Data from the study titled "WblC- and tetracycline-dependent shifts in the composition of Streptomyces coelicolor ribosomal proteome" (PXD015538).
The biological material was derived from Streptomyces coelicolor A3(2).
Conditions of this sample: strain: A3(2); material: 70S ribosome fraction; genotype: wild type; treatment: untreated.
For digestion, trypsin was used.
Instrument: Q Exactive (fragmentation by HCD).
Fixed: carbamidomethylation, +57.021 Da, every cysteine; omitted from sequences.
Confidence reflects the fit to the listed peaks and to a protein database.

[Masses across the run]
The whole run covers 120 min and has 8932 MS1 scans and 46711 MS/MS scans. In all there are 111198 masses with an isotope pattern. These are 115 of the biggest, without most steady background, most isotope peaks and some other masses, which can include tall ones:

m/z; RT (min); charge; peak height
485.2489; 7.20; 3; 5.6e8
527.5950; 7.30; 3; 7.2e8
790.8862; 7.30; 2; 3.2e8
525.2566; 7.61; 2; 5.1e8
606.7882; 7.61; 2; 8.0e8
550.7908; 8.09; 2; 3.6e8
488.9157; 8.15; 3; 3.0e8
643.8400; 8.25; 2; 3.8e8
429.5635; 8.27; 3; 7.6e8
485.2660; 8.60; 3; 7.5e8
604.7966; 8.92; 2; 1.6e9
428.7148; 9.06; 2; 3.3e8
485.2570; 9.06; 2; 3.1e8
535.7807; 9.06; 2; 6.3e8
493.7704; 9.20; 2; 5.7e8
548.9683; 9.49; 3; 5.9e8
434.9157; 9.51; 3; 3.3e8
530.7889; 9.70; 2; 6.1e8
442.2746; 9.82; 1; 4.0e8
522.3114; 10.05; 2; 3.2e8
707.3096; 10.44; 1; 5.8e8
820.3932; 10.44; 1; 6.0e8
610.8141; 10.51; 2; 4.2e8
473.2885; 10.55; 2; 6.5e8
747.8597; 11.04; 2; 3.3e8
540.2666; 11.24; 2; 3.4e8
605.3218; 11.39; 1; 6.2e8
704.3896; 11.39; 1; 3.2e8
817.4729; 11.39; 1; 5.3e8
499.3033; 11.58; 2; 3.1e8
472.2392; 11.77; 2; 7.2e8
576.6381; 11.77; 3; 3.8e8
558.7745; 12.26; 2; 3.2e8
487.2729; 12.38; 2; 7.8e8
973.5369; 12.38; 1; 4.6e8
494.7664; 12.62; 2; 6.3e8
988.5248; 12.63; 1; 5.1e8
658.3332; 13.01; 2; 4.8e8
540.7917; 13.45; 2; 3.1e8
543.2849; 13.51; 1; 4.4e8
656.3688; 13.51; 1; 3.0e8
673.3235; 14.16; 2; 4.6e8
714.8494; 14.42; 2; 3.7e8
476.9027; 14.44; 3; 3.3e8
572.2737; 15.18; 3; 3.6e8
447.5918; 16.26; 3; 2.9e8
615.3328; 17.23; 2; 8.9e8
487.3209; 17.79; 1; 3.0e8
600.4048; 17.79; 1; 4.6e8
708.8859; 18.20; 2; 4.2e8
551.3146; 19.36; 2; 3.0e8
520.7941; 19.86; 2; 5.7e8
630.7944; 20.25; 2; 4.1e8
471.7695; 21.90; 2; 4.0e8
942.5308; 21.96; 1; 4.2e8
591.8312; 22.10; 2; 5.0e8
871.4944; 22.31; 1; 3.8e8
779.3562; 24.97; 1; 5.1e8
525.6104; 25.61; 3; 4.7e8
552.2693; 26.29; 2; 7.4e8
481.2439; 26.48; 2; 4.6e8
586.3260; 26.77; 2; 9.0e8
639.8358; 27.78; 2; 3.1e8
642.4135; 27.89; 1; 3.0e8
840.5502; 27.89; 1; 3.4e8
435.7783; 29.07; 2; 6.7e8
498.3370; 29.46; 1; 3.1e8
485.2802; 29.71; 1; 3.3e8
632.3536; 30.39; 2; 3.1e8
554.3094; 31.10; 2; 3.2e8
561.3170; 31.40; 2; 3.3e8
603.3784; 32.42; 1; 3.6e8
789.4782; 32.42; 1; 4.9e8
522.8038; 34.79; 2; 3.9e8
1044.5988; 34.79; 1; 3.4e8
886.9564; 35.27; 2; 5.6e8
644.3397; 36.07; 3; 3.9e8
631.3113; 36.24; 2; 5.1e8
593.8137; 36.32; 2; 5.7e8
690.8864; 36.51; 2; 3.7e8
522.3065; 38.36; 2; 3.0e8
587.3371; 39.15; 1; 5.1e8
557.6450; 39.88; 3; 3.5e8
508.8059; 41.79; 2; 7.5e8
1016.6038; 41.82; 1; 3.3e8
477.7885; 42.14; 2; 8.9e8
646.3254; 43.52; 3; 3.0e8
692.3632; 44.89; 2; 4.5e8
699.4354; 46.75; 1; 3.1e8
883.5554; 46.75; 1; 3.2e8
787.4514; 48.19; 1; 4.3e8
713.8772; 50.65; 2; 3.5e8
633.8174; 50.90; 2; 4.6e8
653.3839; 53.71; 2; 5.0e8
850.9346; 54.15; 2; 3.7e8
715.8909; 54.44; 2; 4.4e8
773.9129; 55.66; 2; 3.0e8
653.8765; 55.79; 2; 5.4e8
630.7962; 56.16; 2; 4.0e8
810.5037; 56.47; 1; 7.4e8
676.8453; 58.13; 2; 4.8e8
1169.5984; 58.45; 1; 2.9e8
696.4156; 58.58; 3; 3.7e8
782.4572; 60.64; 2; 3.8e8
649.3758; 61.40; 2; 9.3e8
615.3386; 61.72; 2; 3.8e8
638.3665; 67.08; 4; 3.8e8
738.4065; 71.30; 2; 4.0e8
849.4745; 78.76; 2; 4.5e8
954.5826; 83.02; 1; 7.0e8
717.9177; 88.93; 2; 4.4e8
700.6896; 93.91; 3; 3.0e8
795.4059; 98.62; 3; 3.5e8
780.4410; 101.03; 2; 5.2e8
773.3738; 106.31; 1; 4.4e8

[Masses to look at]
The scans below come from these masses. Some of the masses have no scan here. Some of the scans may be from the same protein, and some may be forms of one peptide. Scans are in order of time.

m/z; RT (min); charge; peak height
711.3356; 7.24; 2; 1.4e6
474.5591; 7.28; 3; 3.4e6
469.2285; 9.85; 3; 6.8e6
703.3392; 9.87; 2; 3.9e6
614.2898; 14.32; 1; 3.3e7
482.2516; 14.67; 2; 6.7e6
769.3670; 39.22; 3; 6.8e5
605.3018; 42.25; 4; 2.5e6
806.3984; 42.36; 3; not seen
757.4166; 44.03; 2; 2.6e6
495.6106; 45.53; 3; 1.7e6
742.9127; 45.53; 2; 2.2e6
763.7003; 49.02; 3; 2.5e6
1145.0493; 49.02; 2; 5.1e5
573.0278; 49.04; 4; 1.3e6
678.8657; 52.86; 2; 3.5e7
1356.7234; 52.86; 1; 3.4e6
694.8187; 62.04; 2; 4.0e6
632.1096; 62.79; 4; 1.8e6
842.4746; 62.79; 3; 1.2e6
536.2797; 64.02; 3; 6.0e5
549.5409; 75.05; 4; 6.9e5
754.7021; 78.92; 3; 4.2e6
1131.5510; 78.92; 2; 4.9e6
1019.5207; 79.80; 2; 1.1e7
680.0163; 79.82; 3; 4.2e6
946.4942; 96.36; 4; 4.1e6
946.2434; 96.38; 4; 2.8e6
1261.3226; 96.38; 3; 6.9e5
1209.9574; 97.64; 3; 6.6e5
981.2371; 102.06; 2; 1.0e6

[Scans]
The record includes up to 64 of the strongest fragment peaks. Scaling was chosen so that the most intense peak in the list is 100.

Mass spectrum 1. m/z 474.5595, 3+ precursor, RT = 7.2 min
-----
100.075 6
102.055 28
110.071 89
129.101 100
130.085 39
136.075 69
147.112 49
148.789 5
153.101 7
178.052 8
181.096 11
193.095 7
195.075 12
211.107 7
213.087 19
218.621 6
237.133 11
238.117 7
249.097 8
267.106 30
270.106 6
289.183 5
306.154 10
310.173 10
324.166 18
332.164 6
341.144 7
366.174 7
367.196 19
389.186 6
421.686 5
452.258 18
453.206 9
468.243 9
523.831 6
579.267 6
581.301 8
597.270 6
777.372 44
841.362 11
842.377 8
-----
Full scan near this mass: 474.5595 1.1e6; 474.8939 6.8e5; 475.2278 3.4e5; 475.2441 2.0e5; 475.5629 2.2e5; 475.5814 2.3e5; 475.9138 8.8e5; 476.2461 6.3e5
Interpreted peaks: imm(E) = 102.06 | imm(H) = 110.07 | y1-H2O = 129.10 | y1-NH3 = 130.09 | imm(Y) = 136.08 | y1 = 147.11 | int(VH) = 237.13 | int(HE-H2O) = 249.10 | int(HE) = 267.11 | int(SVH-H2O) = 306.15 | y2 = 310.17 | int(SVH) = 324.17 | int(VHE) = 366.17 | y3 = 367.20 | b4 = 452.26 | int(SVHE) = 453.21 | y4 = 468.24 | y5-H2O = 579.27 | b5 = 581.30 | y7-CH4SO = 777.37 | y7 = 841.36
Matches:
- KSVHEPM(ox)ETGYK	99%
Protein: ATP synthase subunit alpha (atpA, Q9K4D5)

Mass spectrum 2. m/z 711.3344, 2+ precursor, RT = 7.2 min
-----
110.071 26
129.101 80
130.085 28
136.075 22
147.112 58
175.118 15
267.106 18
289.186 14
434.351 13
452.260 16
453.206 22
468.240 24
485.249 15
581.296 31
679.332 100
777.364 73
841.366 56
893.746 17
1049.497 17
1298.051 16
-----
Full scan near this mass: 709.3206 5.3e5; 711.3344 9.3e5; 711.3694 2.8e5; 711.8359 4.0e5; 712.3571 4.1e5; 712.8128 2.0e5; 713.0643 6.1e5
Same neutral mass as scan 1, at another charge and at about the same time. Recurring here: scan 1's b4, b5, y1, y4 and y7.
Interpreted peaks: imm(H) = 110.07 | y1-H2O = 129.10 | y1-NH3 = 130.09 | imm(Y) = 136.08 | y1 = 147.11 | b4 = 452.26 | int(SVHE) = 453.21 | y4 = 468.24 | b5 = 581.30 | precursor-CH4SO++ = 679.33 | y7-CH4SO = 777.36 | y7 = 841.37
Matches:
- KSVHEPM(ox)ETGYK	90%
Protein: ATP synthase subunit alpha (atpA, Q9K4D5)

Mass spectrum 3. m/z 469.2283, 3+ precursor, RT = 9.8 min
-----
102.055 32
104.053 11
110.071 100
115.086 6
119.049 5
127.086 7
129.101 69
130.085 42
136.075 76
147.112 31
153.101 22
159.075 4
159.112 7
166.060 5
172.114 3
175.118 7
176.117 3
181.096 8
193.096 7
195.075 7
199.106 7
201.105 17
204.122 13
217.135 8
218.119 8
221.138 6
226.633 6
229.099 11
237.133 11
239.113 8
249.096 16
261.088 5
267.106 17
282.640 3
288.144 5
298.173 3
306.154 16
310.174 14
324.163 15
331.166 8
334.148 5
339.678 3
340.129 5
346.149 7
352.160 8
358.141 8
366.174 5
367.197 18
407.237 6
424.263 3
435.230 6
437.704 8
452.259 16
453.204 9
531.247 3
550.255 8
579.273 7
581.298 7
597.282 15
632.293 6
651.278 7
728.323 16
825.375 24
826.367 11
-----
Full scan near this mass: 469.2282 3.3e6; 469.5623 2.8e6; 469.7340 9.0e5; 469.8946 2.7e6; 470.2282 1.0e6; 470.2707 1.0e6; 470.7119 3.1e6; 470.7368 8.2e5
Compared with scan 2, the neutral mass is about 15.99 Da lighter. Recurring here: scan 2's b4, b5 and y1. Shifted by that mass: that scan's y7 to 825.38.
Interpreted peaks: imm(E) = 102.06 | imm(M) = 104.05 | imm(H) = 110.07 | y1-H2O = 129.10 | y1-NH3 = 130.09 | imm(Y) = 136.08 | y1 = 147.11 | int(TG) = 159.08 | b2-NH3 = 199.11 | int(PM-CO) = 201.11 | b4-NH3++ = 218.12 | b4++ = 226.63 | int(PM) = 229.10 | int(VH) = 237.13 | int(HE-CO) = 239.11 | int(HE-H2O) = 249.10 | int(ME) = 261.09 | int(HE) = 267.11 | b5-NH3++ = 282.64 | b3-NH3 = 298.17 | int(SVH-H2O) = 306.15 | y2 = 310.17 | int(SVH) = 324.16 | b6-NH3++ = 331.17 | b6++ = 339.68 | int(EPM-H2O) = 340.13 | int(EPM) = 358.14 | int(VHE) = 366.17 | y3 = 367.20 | a4 = 424.26 | b4-NH3 = 435.23 | b4 = 452.26 | int(SVHE) = 453.20 | y5-H2O = 579.27 | b5 = 581.30 | y5 = 597.28 | y6 = 728.32 | y7 = 825.38
Matches:
- KSVHEPMETGYK	99%
Protein: ATP synthase subunit alpha (atpA, Q9K4D5)

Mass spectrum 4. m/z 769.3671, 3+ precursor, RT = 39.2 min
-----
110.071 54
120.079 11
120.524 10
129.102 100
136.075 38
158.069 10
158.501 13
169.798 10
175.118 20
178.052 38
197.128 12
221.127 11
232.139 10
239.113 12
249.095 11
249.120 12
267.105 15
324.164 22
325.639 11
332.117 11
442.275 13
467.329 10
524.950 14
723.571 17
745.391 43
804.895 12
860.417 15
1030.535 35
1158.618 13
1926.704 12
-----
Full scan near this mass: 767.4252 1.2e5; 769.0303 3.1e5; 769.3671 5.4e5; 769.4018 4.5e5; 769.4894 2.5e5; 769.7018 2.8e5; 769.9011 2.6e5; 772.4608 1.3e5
Interpreted peaks: imm(H) = 110.07 | imm(Y) = 136.08 | y1 = 175.12 | y2 = 232.14 | int(HE-CO) = 239.11 | int(HE-H2O) = 249.10 | int(HE) = 267.11 | b3 = 324.16 | y4 = 442.28 | y7 = 745.39 | y15++ = 804.90 | y8 = 860.42 | y10 = 1030.54 | y11 = 1158.62
Matches:
- SVHEPM(ox)ETGYKAVDAMTPIGR with an M+1 precursor	85%
Protein: ATP synthase subunit alpha (atpA, Q9K4D5)

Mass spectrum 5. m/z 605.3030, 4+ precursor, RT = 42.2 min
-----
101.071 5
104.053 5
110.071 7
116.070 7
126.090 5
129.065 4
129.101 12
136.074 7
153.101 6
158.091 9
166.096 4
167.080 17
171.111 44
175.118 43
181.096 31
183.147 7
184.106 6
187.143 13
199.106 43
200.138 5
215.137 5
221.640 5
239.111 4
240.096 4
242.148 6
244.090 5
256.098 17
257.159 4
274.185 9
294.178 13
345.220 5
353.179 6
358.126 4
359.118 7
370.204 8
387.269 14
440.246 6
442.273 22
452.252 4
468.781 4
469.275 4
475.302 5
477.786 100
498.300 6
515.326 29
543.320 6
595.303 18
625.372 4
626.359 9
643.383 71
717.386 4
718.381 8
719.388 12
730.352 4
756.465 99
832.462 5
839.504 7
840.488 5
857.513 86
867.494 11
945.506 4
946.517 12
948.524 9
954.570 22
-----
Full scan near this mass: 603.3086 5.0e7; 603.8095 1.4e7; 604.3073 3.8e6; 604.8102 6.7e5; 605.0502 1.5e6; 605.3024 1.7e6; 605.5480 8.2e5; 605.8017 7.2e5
Interpreted peaks: imm(M) = 104.05 | imm(H) = 110.07 | imm(Y) = 136.07 | y1-NH3 = 158.09 | y1 = 175.12 | b2-NH3 = 199.11 | y4++ = 221.64 | y3 = 345.22 | y4 = 442.27 | y5 = 543.32
Matches:
- KSVHEPMETGYKAVDAMTPIGR with an M+1 precursor	50%
Protein: ATP synthase subunit alpha (atpA, Q9K4D5), if the peptide is right

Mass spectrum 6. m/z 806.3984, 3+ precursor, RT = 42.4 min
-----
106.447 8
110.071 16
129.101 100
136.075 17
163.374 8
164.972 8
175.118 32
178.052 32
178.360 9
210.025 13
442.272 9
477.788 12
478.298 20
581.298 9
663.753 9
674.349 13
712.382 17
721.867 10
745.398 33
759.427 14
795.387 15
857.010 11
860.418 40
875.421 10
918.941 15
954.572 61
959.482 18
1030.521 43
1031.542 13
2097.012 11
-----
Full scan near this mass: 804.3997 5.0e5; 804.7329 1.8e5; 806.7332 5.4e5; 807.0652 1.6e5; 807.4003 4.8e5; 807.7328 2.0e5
Interpreted peaks: imm(H) = 110.07 | imm(Y) = 136.08 | y1 = 175.12 | y4 = 442.27 | b5 = 581.30 | y6 = 674.35 | y7 = 745.40 | y8 = 860.42 | y17++ = 918.94 | y9 = 959.48 | y10 = 1030.52
Matches:
- KSVHEPMETGYKAVDAMTPIGR	90%
Protein: ATP synthase subunit alpha (atpA, Q9K4D5)

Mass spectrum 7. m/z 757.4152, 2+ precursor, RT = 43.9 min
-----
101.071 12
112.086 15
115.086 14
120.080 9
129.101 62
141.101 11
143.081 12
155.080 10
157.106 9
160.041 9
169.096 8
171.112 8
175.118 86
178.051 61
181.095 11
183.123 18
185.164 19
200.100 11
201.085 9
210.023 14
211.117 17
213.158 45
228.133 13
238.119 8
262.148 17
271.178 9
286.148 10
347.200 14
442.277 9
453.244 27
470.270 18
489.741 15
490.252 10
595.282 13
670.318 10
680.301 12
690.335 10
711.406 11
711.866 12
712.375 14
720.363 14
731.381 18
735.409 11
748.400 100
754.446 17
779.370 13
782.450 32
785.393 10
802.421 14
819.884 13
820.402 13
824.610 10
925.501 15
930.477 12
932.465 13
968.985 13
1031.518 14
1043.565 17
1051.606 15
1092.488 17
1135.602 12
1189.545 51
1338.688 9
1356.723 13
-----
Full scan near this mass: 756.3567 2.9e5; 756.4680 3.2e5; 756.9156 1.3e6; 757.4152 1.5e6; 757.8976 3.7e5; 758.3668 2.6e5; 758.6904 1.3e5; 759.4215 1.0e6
Interpreted peaks: imm(Q) = 101.07 | imm(R-NH3) = 112.09 | y1-H2O = 157.11 | y1 = 175.12 | b2-NH3 = 211.12 | y2-NH3 = 286.15 | b6-H2O++ = 347.20 | a4 = 442.28 | b4-NH3 = 453.24 | b4 = 470.27 | b6 = 711.41 | y6 = 731.38 | precursor-NH3++ = 748.40 | b7 = 782.45 | y7-NH3 = 785.39 | y7 = 802.42 | y8 = 930.48 | y9 = 1043.57 | y12 = 1356.72
Matches:
- RALELQAPTVMQR with an M+1 precursor	99%
Protein: ATP synthase subunit alpha (atpA, Q9K4D5)

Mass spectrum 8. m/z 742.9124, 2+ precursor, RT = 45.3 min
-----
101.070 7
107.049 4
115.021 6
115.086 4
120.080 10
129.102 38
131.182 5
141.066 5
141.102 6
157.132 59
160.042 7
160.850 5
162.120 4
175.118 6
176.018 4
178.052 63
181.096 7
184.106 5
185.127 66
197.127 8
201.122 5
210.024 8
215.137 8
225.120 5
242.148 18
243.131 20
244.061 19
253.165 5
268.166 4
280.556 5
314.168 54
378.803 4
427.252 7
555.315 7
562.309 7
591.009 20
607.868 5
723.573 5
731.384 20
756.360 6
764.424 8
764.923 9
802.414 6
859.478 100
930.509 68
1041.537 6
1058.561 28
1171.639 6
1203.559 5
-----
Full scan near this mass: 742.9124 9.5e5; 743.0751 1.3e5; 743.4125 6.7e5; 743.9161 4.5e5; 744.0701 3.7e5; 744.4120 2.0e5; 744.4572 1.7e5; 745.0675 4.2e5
Interpreted peaks: imm(Q) = 101.07 | y1-H2O = 129.10 | a2 = 157.13 | b2 = 185.13 | int(TV) = 201.12 | int(LE-CO) = 215.14 | int(LE-H2O) = 225.12 | int(LQ) = 242.15 | int(LE) = 243.13 | b3 = 314.17 | b4 = 427.25 | b5 = 555.32 | y4 = 562.31 | y7 = 859.48 | y8 = 930.51 | y9-NH3 = 1041.54 | y9 = 1058.56 | y10 = 1171.64
Matches:
- ALELQAPTVMQRK	99%
Protein: ATP synthase subunit alpha (atpA, Q9K4D5)

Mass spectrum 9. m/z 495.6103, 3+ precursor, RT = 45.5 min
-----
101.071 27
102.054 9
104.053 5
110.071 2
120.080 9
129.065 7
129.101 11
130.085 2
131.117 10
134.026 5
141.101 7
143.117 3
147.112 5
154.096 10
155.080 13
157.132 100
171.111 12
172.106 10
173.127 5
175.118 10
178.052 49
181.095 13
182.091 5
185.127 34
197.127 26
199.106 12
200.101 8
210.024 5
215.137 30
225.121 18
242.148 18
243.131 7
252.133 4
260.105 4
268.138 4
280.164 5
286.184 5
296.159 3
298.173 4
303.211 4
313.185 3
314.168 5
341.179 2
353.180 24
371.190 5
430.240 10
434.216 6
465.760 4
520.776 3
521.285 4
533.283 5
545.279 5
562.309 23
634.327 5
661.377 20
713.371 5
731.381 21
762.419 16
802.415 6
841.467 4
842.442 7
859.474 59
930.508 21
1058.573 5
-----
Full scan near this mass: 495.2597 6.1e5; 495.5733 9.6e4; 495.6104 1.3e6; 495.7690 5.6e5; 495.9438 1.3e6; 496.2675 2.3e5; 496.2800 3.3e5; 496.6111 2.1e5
Same neutral mass as scan 8, at another charge and at about the same time. Shared peaks include scan 8's b2, b3, y4, y7, y8 and y9.
Interpreted peaks: imm(Q) = 101.07 | imm(E) = 102.05 | imm(M) = 104.05 | y1-H2O = 129.10 | y1-NH3 = 130.09 | y1 = 147.11 | a2 = 157.13 | int(PT-CO) = 171.11 | int(QA-CO) = 172.11 | int(PT-H2O) = 181.10 | b2 = 185.13 | int(PT) = 199.11 | int(QA) = 200.10 | int(LE-CO) = 215.14 | int(LE-H2O) = 225.12 | int(LQ) = 242.15 | int(LE) = 243.13 | int(MQ) = 260.11 | int(PTV-H2O) = 280.16 | y2-NH3 = 286.18 | b3-H2O = 296.16 | int(PTV) = 298.17 | y2 = 303.21 | int(LQA) = 313.19 | b3 = 314.17 | int(ELQ-H2O) = 353.18 | int(ELQ) = 371.19 | y7++ = 430.24 | y8++ = 465.76 | y9-H2O++ = 520.78 | y9-NH3++ = 521.29 | y4-NH3 = 545.28 | y4 = 562.31 | y5 = 661.38 | int(PTVMQR) = 713.37 | y6 = 762.42 | y7-H2O = 841.47 | y7-NH3 = 842.44 | y7 = 859.47 | y8 = 930.51 | y9 = 1058.57
Matches:
- ALELQAPTVMQRK	99%
Protein: ATP synthase subunit alpha (atpA, Q9K4D5)

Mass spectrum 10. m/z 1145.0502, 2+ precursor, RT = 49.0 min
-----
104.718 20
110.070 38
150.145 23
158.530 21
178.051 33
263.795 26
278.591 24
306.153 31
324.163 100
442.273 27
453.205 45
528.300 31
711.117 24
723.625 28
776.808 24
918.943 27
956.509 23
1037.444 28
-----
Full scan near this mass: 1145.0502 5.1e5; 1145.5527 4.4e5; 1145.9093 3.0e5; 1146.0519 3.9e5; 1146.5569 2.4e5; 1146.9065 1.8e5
Relative to scan 6, this peptide measures about 128.09 Da lighter. The peaks in common include that scan's y4 and y17++. Shifted by that mass: scan 6's b5 to 453.21 (b4 here).
Interpreted peaks: imm(H) = 110.07 | b3-H2O = 306.15 | b3 = 324.16 | y4 = 442.27 | b4 = 453.21 | y17++ = 918.94
Matches:
- SVHEPMETGYKAVDAMTPIGR	60%
Protein: ATP synthase subunit alpha (atpA, Q9K4D5), if the peptide is right

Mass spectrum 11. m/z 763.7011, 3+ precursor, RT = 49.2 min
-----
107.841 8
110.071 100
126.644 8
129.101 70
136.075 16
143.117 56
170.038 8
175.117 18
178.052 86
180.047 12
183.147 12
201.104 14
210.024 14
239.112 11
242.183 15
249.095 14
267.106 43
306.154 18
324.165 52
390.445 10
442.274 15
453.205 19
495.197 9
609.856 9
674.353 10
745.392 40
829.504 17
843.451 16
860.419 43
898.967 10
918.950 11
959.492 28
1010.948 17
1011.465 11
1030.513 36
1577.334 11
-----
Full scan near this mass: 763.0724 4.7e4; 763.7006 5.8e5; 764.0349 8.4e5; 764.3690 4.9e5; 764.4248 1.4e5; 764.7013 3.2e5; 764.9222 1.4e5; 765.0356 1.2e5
Against scan 6, this peptide measures about 128.09 Da lighter. Shared peaks include that scan's y1, y4, y6, y7, y8, y9, y10 and y17++. Moved by the same mass: that scan's b5 to 453.21 (b4 here).
Interpreted peaks: imm(H) = 110.07 | imm(Y) = 136.08 | y1 = 175.12 | int(HE-CO) = 239.11 | int(HE-H2O) = 249.10 | int(HE) = 267.11 | b3-H2O = 306.15 | b3 = 324.17 | y4 = 442.27 | b4 = 453.21 | int(HEPM) = 495.20 | y6 = 674.35 | y7 = 745.39 | y8 = 860.42 | y17++ = 918.95 | y9 = 959.49 | y10 = 1030.51
Matches:
- SVHEPMETGYKAVDAMTPIGR	90%
Protein: ATP synthase subunit alpha (atpA, Q9K4D5)

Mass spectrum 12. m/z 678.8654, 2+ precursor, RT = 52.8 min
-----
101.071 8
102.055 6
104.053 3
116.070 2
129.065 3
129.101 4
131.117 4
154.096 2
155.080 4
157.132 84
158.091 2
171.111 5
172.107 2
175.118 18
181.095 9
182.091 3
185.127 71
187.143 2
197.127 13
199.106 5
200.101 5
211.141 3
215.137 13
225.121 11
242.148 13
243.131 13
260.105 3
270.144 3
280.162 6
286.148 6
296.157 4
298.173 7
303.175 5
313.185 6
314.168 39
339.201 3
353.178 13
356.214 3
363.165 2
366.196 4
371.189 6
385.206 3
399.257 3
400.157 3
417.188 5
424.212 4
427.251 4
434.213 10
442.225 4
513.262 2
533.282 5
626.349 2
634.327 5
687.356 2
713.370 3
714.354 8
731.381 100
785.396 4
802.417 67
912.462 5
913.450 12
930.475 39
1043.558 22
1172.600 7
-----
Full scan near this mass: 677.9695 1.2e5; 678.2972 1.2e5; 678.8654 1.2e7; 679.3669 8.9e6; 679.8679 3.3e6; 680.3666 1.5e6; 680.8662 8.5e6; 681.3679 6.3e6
Compared with scan 9, the neutral mass is about 128.09 Da lighter. Recurring here: that scan's b2 and b3. Moved by the same mass: scan 9's y2 to 175.12 (y1 here), y4 to 434.21 (y3 here), y5 to 533.28 (y4 here), y6 to 634.33 (y5 here), y7 to 731.38 (y6 here).
Interpreted peaks: imm(Q) = 101.07 | imm(E) = 102.06 | imm(M) = 104.05 | a2 = 157.13 | y1-NH3 = 158.09 | int(PT-CO) = 171.11 | int(QA-CO) = 172.11 | y1 = 175.12 | int(PT-H2O) = 181.10 | b2 = 185.13 | int(PT) = 199.11 | int(QA) = 200.10 | int(LE-CO) = 215.14 | int(LE-H2O) = 225.12 | int(LQ) = 242.15 | int(LE) = 243.13 | int(MQ) = 260.11 | int(APT) = 270.14 | int(PTV-H2O) = 280.16 | y2-NH3 = 286.15 | b3-H2O = 296.16 | int(PTV) = 298.17 | y2 = 303.18 | int(LQA) = 313.19 | b3 = 314.17 | int(ELQ-H2O) = 353.18 | int(LEL) = 356.21 | y6++ = 366.20 | int(ELQ) = 371.19 | a4 = 399.26 | y3-NH3 = 417.19 | b4 = 427.25 | y3 = 434.21 | int(ELQA) = 442.23 | y4 = 533.28 | b6 = 626.35 | y5 = 634.33 | y6-H2O = 713.37 | y6-NH3 = 714.35 | y6 = 731.38 | y7-NH3 = 785.40 | y7 = 802.42 | y8-H2O = 912.46 | y8-NH3 = 913.45 | y8 = 930.48 | y9 = 1043.56 | y10 = 1172.60
Matches:
- ALELQAPTVMQR	99%
Protein: ATP synthase subunit alpha (atpA, Q9K4D5)

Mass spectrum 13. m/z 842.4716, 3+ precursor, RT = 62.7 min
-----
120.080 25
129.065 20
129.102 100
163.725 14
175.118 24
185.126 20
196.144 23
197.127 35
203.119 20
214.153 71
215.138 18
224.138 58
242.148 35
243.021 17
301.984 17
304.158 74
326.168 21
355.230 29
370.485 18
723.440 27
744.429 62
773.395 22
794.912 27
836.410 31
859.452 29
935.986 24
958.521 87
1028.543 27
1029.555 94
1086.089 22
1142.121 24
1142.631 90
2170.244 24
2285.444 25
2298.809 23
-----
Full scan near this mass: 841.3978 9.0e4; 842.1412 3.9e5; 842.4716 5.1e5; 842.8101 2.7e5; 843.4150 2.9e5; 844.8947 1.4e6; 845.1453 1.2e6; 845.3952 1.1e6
Interpreted peaks: y1 = 175.12 | int(AL) = 185.13 | int(TI-H2O) = 197.13 | a2 = 214.15 | int(TI) = 215.14 | b2-H2O = 224.14 | b2 = 242.15 | b3 = 355.23 | y6 = 744.43 | y7 = 859.45 | y8 = 958.52 | y9 = 1029.56 | y21++ = 1142.12 | y10 = 1142.63
Matches:
- QLIIGDRQTGKTALAVDTIINQR with an M+1 precursor	65%
- QLIIGDRQ(deam)TGKTALAVDTIINQR	25%
Deamidation and a 13C precursor both add about 1 Da.
Protein: ATP synthase subunit alpha (atpA, Q9K4D5)

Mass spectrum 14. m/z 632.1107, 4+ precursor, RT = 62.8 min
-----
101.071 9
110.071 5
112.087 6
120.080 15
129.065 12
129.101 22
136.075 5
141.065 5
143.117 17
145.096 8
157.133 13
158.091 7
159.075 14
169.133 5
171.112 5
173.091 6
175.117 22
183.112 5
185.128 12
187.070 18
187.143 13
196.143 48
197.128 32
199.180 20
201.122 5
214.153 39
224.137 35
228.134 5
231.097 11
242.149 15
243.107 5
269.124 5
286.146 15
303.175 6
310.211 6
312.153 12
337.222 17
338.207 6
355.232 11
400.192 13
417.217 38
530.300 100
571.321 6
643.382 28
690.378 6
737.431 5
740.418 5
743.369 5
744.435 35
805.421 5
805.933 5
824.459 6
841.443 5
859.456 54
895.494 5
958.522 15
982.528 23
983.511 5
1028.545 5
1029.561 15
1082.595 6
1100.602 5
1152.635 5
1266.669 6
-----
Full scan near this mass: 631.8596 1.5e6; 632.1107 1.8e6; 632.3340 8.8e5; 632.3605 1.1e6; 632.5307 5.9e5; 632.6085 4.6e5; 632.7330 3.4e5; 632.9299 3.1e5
Interpreted peaks: a1 = 101.07 | imm(R-NH3) = 112.09 | int(TG-H2O) = 141.07 | int(IG-CO) = 143.12 | int(TA-CO) = 145.10 | int(AL-CO) = 157.13 | y1-NH3 = 158.09 | int(TG) = 159.08 | int(IG) = 171.11 | int(TA) = 173.09 | y1 = 175.12 | int(AL) = 185.13 | a2 = 214.15 | b2-H2O = 224.14 | int(IN) = 228.13 | b2 = 242.15 | int(NQ) = 243.11 | y2-NH3 = 286.15 | y2 = 303.18 | b3-H2O = 337.22 | b3-NH3 = 338.21 | b3 = 355.23 | y3-NH3 = 400.19 | y3 = 417.22 | y4 = 530.30 | y5 = 643.38 | y6 = 744.44 | y7-H2O = 841.44 | y7 = 859.46 | y8 = 958.52 | y9 = 1029.56 | b10 = 1082.60
Matches:
- QLIIGDRQTGKTALAVDTIINQR with an M+1 precursor	99%
Protein: ATP synthase subunit alpha (atpA, Q9K4D5)

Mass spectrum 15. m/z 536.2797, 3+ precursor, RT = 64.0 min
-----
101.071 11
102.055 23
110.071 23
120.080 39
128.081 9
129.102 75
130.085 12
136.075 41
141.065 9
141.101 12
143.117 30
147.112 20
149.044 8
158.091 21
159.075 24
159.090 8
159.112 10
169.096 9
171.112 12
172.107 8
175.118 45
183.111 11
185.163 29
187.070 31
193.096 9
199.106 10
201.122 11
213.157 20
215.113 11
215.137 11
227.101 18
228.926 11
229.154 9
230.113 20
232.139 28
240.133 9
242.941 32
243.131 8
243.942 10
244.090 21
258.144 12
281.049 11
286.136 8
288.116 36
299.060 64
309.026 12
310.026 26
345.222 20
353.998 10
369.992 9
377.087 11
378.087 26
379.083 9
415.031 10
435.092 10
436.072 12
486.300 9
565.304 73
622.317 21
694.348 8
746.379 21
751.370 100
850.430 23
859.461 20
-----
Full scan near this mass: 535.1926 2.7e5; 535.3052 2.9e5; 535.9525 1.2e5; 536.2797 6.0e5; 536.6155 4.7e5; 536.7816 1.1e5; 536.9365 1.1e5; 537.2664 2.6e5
Interpreted peaks: imm(E) = 102.06 | imm(Y) = 136.08 | b2-H2O = 141.07 | y1-NH3 = 158.09 | b2 = 159.08 | y1 = 175.12 | y2-NH3 = 215.11 | y2 = 232.14 | int(SVA-H2O) = 240.13 | int(GEG) = 244.09 | int(SVA) = 258.14 | int(GEV) = 286.14 | b3 = 288.12 | y3 = 345.22 | y5 = 565.30 | y6 = 694.35 | y7 = 751.37 | y8 = 850.43
Matches:
- TGEVLSVAVGEGYLGR	90%
Protein: ATP synthase subunit alpha (atpA, Q9K4D5)

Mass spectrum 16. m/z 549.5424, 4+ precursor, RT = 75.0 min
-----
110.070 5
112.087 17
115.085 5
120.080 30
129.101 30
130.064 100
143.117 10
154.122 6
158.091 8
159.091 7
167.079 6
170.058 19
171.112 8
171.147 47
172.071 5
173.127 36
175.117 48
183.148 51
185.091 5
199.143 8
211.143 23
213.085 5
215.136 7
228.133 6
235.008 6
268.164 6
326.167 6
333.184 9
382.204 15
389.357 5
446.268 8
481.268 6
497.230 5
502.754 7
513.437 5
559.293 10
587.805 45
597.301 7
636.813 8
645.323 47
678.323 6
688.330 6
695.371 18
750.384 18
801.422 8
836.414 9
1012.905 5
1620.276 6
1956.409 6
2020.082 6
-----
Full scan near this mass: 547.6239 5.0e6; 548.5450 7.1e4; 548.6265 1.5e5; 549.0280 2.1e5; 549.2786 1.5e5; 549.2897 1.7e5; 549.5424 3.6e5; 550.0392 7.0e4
Interpreted peaks: imm(R-NH3) = 112.09 | y1-NH3 = 158.09 | y4+++ = 159.09 | a2 = 171.15 | y1 = 175.12 | b2 = 199.14 | int(GLG) = 228.13 | int(PLG) = 268.16 | int(DPL) = 326.17 | int(PLGN) = 382.20 | y9++ = 502.75 | y10++ = 559.29 | y11++ = 587.81 | y12-NH3++ = 636.81 | y12++ = 645.32 | y6-NH3 = 688.33 | b7 = 695.37 | y14++ = 750.38 | y7-NH3 = 801.42
Matches:
- VVDPLGNPIDGLGEIETSGRR with an M+1 precursor	90%
Protein: ATP synthase subunit alpha (atpA, Q9K4D5)

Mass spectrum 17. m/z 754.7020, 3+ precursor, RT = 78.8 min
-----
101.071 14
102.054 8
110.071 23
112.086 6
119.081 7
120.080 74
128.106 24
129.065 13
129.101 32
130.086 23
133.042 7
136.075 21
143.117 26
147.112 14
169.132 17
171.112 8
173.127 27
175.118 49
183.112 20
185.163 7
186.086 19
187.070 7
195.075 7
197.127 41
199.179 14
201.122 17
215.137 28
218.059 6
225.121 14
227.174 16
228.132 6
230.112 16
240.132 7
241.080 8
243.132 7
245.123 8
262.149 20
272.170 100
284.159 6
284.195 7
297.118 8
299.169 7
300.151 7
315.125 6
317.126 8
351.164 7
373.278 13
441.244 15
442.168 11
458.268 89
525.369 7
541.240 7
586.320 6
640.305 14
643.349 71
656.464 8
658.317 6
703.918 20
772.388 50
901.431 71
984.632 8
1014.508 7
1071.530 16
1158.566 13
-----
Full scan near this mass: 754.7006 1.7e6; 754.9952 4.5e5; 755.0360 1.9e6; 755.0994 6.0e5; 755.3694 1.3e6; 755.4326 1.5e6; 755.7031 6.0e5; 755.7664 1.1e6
Interpreted peaks: imm(Q) = 101.07 | a1 = 102.05 | imm(R-NH3) = 112.09 | imm(F) = 120.08 | imm(C(cam)) = 133.04 | int(IG-CO) = 143.12 | int(PV-CO) = 169.13 | int(IG) = 171.11 | y1 = 175.12 | int(GQ) = 186.09 | int(GE) = 187.07 | int(PV) = 197.13 | a2 = 215.14 | int(GC) = 218.06 | b2-H2O = 225.12 | b2 = 243.13 | y2-NH3 = 245.12 | y2 = 262.15 | int(PVS) = 284.16 | int(EGQ-H2O) = 297.12 | b3 = 300.15 | int(EGQ) = 315.13 | int(GCV) = 317.13 | y4-NH3 = 441.24 | b4-H2O = 442.17 | y4 = 458.27 | b5-H2O = 541.24 | y5 = 586.32 | b6-H2O = 640.31 | y6 = 643.35 | b6 = 658.32 | y7 = 772.39 | y8 = 901.43 | y9 = 1014.51 | y10 = 1071.53 | y11 = 1158.57
Matches:
- EIGCVVLGEFSGIEEGQPVSR	99%
Protein: ATP synthase subunit alpha (atpA, Q9K4D5)

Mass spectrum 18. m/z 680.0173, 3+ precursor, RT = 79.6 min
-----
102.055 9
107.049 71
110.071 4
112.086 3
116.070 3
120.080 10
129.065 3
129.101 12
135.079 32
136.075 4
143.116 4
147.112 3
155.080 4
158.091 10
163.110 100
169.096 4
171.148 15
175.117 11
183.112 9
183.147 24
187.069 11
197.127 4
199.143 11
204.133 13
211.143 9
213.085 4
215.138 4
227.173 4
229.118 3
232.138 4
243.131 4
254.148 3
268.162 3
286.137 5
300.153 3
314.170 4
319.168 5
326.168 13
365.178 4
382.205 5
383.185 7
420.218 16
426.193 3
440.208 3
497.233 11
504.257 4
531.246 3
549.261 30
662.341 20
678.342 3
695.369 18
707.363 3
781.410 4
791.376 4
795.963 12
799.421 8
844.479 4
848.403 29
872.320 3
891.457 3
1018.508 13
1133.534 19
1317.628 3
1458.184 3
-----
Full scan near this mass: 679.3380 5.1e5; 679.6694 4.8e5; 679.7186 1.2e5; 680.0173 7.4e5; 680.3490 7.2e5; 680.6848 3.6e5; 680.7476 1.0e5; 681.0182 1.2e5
Interpreted peaks: imm(E) = 102.06 | imm(R-NH3) = 112.09 | y1-NH3 = 158.09 | a2 = 171.15 | y1 = 175.12 | b2 = 199.14 | y2 = 232.14 | int(PLG) = 268.16 | int(IDG) = 286.14 | int(LGE) = 300.15 | b3 = 314.17 | y3 = 319.17 | int(DPL) = 326.17 | int(PLGN) = 382.21 | y4 = 420.22 | int(NPID) = 440.21 | y5-H2O = 531.25 | y5 = 549.26 | y6 = 662.34 | b7-NH3 = 678.34 | b7 = 695.37 | y7 = 791.38 | y8 = 848.40 | y10 = 1018.51 | y11 = 1133.53
Matches:
- VVDPLGNPIDGLGEIETSGR	99%
Protein: ATP synthase subunit alpha (atpA, Q9K4D5)

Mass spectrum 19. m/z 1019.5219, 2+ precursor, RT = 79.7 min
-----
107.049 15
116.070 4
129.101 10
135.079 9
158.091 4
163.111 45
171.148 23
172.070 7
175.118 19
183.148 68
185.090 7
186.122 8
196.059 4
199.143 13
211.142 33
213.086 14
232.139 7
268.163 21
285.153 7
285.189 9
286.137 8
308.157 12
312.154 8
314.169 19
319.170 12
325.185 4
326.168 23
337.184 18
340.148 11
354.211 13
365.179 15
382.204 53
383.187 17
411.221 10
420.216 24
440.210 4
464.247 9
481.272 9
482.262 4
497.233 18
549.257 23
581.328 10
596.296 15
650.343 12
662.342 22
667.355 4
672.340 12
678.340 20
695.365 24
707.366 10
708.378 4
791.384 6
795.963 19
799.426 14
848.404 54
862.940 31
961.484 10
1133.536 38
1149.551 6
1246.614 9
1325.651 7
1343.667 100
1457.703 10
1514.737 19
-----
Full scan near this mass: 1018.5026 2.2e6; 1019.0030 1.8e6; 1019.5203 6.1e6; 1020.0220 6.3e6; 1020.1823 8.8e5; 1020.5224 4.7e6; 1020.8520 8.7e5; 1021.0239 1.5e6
The same neutral mass as scan 18, in a different charge state and at about the same time. Shared peaks include that scan's y2, y3, y4, y5, y6, y7, y8 and y11.
Interpreted peaks: y1-NH3 = 158.09 | a2 = 171.15 | int(GN) = 172.07 | y1 = 175.12 | int(PL-CO) = 183.15 | int(DP-CO) = 185.09 | b2 = 199.14 | int(PL) = 211.14 | int(DP) = 213.09 | y2 = 232.14 | int(PLG) = 268.16 | int(LGN) = 285.15 | int(IDG) = 286.14 | int(VDP) = 312.15 | b3 = 314.17 | y3 = 319.17 | int(NPI) = 325.19 | int(DPL) = 326.17 | int(PLGN) = 382.20 | int(DPLG) = 383.19 | b4 = 411.22 | y4 = 420.22 | int(NPID) = 440.21 | y5 = 549.26 | b6 = 581.33 | y6 = 662.34 | y13++ = 672.34 | b7-NH3 = 678.34 | b7 = 695.37 | y7 = 791.38 | y8 = 848.40 | y17++ = 862.94 | y9 = 961.48 | y11 = 1133.54 | y12 = 1246.61 | y13-H2O = 1325.65 | y13 = 1343.67 | y14 = 1457.70 | y15 = 1514.74
Matches:
- VVDPLGNPIDGLGEIETSGR	99%
Protein: ATP synthase subunit alpha (atpA, Q9K4D5)

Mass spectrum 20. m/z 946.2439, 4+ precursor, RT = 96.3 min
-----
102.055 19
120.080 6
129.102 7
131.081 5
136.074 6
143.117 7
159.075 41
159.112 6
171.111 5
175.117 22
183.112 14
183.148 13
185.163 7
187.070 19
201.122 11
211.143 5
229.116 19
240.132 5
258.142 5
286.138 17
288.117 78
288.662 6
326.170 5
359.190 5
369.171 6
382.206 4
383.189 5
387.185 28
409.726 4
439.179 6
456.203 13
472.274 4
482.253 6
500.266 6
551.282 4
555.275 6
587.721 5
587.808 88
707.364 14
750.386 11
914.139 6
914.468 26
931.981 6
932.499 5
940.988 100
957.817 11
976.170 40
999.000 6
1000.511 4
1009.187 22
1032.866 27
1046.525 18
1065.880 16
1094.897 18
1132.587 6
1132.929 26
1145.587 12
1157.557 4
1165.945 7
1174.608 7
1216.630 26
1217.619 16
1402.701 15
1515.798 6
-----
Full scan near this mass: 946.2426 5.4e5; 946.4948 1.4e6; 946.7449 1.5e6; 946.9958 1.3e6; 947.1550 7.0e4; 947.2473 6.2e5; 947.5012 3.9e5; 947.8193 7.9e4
Relative to scan 15, the neutral mass is about 2175.13 Da heavier. The peaks in common include scan 15's b2, b3 and y1.
Interpreted peaks: imm(E) = 102.06 | a2 = 131.08 | imm(Y) = 136.07 | int(VA-CO) = 143.12 | b2 = 159.08 | int(VA) = 171.11 | y1 = 175.12 | int(LS-H2O) = 183.11 | int(PL-CO) = 183.15 | int(GE) = 187.07 | int(LS) = 201.12 | int(PL) = 211.14 | int(EV) = 229.12 | int(SVA-H2O) = 240.13 | int(SVA) = 258.14 | int(GEV) = 286.14 | b3 = 288.12 | y5++ = 288.66 | int(DPL) = 326.17 | a4 = 359.19 | b4-H2O = 369.17 | int(PLGN) = 382.21 | int(DPLG) = 383.19 | b4 = 387.19 | y7++ = 409.73 | a5 = 472.27 | b5-H2O = 482.25 | b5 = 500.27 | y11++ = 587.81 | y14++ = 750.39 | y26+++ = 914.14 | y18-H2O++ = 931.98 | y18++ = 940.99 | y28+++ = 976.17 | y29+++ = 1009.19 | y30+++ = 1032.87 | y31+++ = 1065.88 | y32+++ = 1094.90 | y33+++ = 1132.59 | y11 = 1174.61
Matches:
- TGEVLSVAVGEGYLGRVVDPLGNPIDGLGEIETSGRR	90%
Protein: ATP synthase subunit alpha (atpA, Q9K4D5)

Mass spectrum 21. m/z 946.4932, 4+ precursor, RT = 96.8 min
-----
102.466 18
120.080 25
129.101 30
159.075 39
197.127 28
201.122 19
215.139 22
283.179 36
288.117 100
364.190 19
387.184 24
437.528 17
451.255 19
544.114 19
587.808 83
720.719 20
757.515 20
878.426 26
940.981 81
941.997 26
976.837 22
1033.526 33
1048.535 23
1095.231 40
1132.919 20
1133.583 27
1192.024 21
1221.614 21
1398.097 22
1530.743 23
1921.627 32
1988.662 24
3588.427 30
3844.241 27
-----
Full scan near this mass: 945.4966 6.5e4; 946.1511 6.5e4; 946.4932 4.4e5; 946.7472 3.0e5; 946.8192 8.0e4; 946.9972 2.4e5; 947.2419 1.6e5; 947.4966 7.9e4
Interpreted peaks: b2 = 159.08 | b3 = 288.12 | b4 = 387.18 | y11++ = 587.81 | y18++ = 940.98 | b23-NH3++ = 1133.58
Matches:
- TGEVLSVAVGEGYLGRVVDPLGNPIDGLGEIETSGRR with an M+1 precursor	60%
Protein: ATP synthase subunit alpha (atpA, Q9K4D5), if the peptide is right

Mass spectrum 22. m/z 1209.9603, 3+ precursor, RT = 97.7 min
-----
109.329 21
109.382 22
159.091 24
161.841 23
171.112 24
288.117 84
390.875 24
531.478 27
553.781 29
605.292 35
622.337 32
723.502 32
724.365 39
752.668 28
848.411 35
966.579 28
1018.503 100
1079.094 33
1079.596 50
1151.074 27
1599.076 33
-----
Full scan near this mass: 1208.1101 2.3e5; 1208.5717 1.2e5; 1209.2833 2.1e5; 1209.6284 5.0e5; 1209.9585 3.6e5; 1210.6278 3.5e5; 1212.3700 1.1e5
Interpreted peaks: b3 = 288.12 | y8 = 848.41 | y10 = 1018.50
Matches:
- TGEVLSVAVGEGYLGRVVDPLGNPIDGLGEIETSGR with an M+2 precursor	60%
Protein: ATP synthase subunit alpha (atpA, Q9K4D5), if the peptide is right

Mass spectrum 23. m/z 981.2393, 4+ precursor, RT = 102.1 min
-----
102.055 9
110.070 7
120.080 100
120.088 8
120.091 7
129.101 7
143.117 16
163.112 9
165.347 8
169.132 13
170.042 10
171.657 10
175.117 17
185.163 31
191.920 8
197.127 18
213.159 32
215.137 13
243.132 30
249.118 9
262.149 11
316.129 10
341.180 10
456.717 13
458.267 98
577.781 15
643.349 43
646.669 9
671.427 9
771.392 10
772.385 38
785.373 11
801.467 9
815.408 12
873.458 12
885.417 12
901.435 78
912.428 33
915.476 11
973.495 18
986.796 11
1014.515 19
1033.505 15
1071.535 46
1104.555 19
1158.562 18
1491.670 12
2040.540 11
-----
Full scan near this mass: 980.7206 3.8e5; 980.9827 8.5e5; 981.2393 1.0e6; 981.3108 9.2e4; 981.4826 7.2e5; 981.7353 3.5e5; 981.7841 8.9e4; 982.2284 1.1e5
Interpreted peaks: imm(E) = 102.06 | imm(F) = 120.08 | int(PV-CO) = 169.13 | y1 = 175.12 | int(VL-CO) = 185.16 | int(PV) = 197.13 | int(VL) = 213.16 | int(TL) = 215.14 | int(LE) = 243.13 | a2 = 249.12 | y2 = 262.15 | y4 = 458.27 | y6 = 643.35 | y7 = 772.39 | b16-H2O++ = 885.42 | y8 = 901.44 | y9 = 1014.52 | y10 = 1071.54 | y11 = 1158.56
Matches:
- FEDGTLGLALNLEEREIGCVVLGEFSGIEEGQPVSR with an M+2 precursor	85%
Protein: ATP synthase subunit alpha (atpA, Q9K4D5)

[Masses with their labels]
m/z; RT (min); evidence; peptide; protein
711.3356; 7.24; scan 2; KSVHEPM(ox)ETGYK; atpA
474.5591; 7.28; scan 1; KSVHEPM(ox)ETGYK; atpA
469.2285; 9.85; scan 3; KSVHEPMETGYK; atpA
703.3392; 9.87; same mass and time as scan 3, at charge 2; KSVHEPMETGYK; atpA
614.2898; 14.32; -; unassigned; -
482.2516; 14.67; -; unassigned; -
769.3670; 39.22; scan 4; SVHEPM(ox)ETGYKAVDAMTPIGR with an M+1 precursor; atpA
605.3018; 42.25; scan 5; KSVHEPMETGYKAVDAMTPIGR with an M+1 precursor (uncertain); atpA, if the peptide is right
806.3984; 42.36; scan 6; KSVHEPMETGYKAVDAMTPIGR; atpA
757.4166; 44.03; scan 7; RALELQAPTVMQR with an M+1 precursor; atpA
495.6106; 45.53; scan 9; ALELQAPTVMQRK; atpA
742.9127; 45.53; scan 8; ALELQAPTVMQRK; atpA
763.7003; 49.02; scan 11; SVHEPMETGYKAVDAMTPIGR; atpA
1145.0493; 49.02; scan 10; SVHEPMETGYKAVDAMTPIGR (uncertain); atpA, if the peptide is right
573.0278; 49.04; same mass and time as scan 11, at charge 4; SVHEPMETGYKAVDAMTPIGR; atpA
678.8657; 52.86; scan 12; ALELQAPTVMQR; atpA
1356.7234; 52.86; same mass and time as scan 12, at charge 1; ALELQAPTVMQR; atpA
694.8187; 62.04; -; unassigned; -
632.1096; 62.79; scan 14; QLIIGDRQTGKTALAVDTIINQR with an M+1 precursor; atpA
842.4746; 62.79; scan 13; QLIIGDRQTGKTALAVDTIINQR with an M+1 precursor (uncertain); atpA
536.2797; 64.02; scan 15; TGEVLSVAVGEGYLGR; atpA
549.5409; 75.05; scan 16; VVDPLGNPIDGLGEIETSGRR with an M+1 precursor; atpA
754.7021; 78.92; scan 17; EIGCVVLGEFSGIEEGQPVSR; atpA
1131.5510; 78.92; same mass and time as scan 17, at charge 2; EIGCVVLGEFSGIEEGQPVSR; atpA
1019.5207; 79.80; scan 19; VVDPLGNPIDGLGEIETSGR; atpA
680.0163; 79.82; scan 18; VVDPLGNPIDGLGEIETSGR; atpA
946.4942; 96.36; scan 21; TGEVLSVAVGEGYLGRVVDPLGNPIDGLGEIETSGRR with an M+1 precursor (uncertain); atpA, if the peptide is right
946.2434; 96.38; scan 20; TGEVLSVAVGEGYLGRVVDPLGNPIDGLGEIETSGRR; atpA
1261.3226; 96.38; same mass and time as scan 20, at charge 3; TGEVLSVAVGEGYLGRVVDPLGNPIDGLGEIETSGRR; atpA
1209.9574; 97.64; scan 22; TGEVLSVAVGEGYLGRVVDPLGNPIDGLGEIETSGR with an M+2 precursor (uncertain); atpA, if the peptide is right
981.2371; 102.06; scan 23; FEDGTLGLALNLEEREIGCVVLGEFSGIEEGQPVSR with an M+2 precursor; atpA

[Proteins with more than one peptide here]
- Scans 1, 2, 3, 4, 6, 7, 8, 9, 11, 12, 13, 14, 15, 16, 17, 18, 19, 20 and 23: 13 peptides of ATP synthase subunit alpha (atpA, Q9K4D5). These scans cover residues 59-165 and 169-191 of its 529 residues. Scans 5, 10, 21 and 22 may belong here too.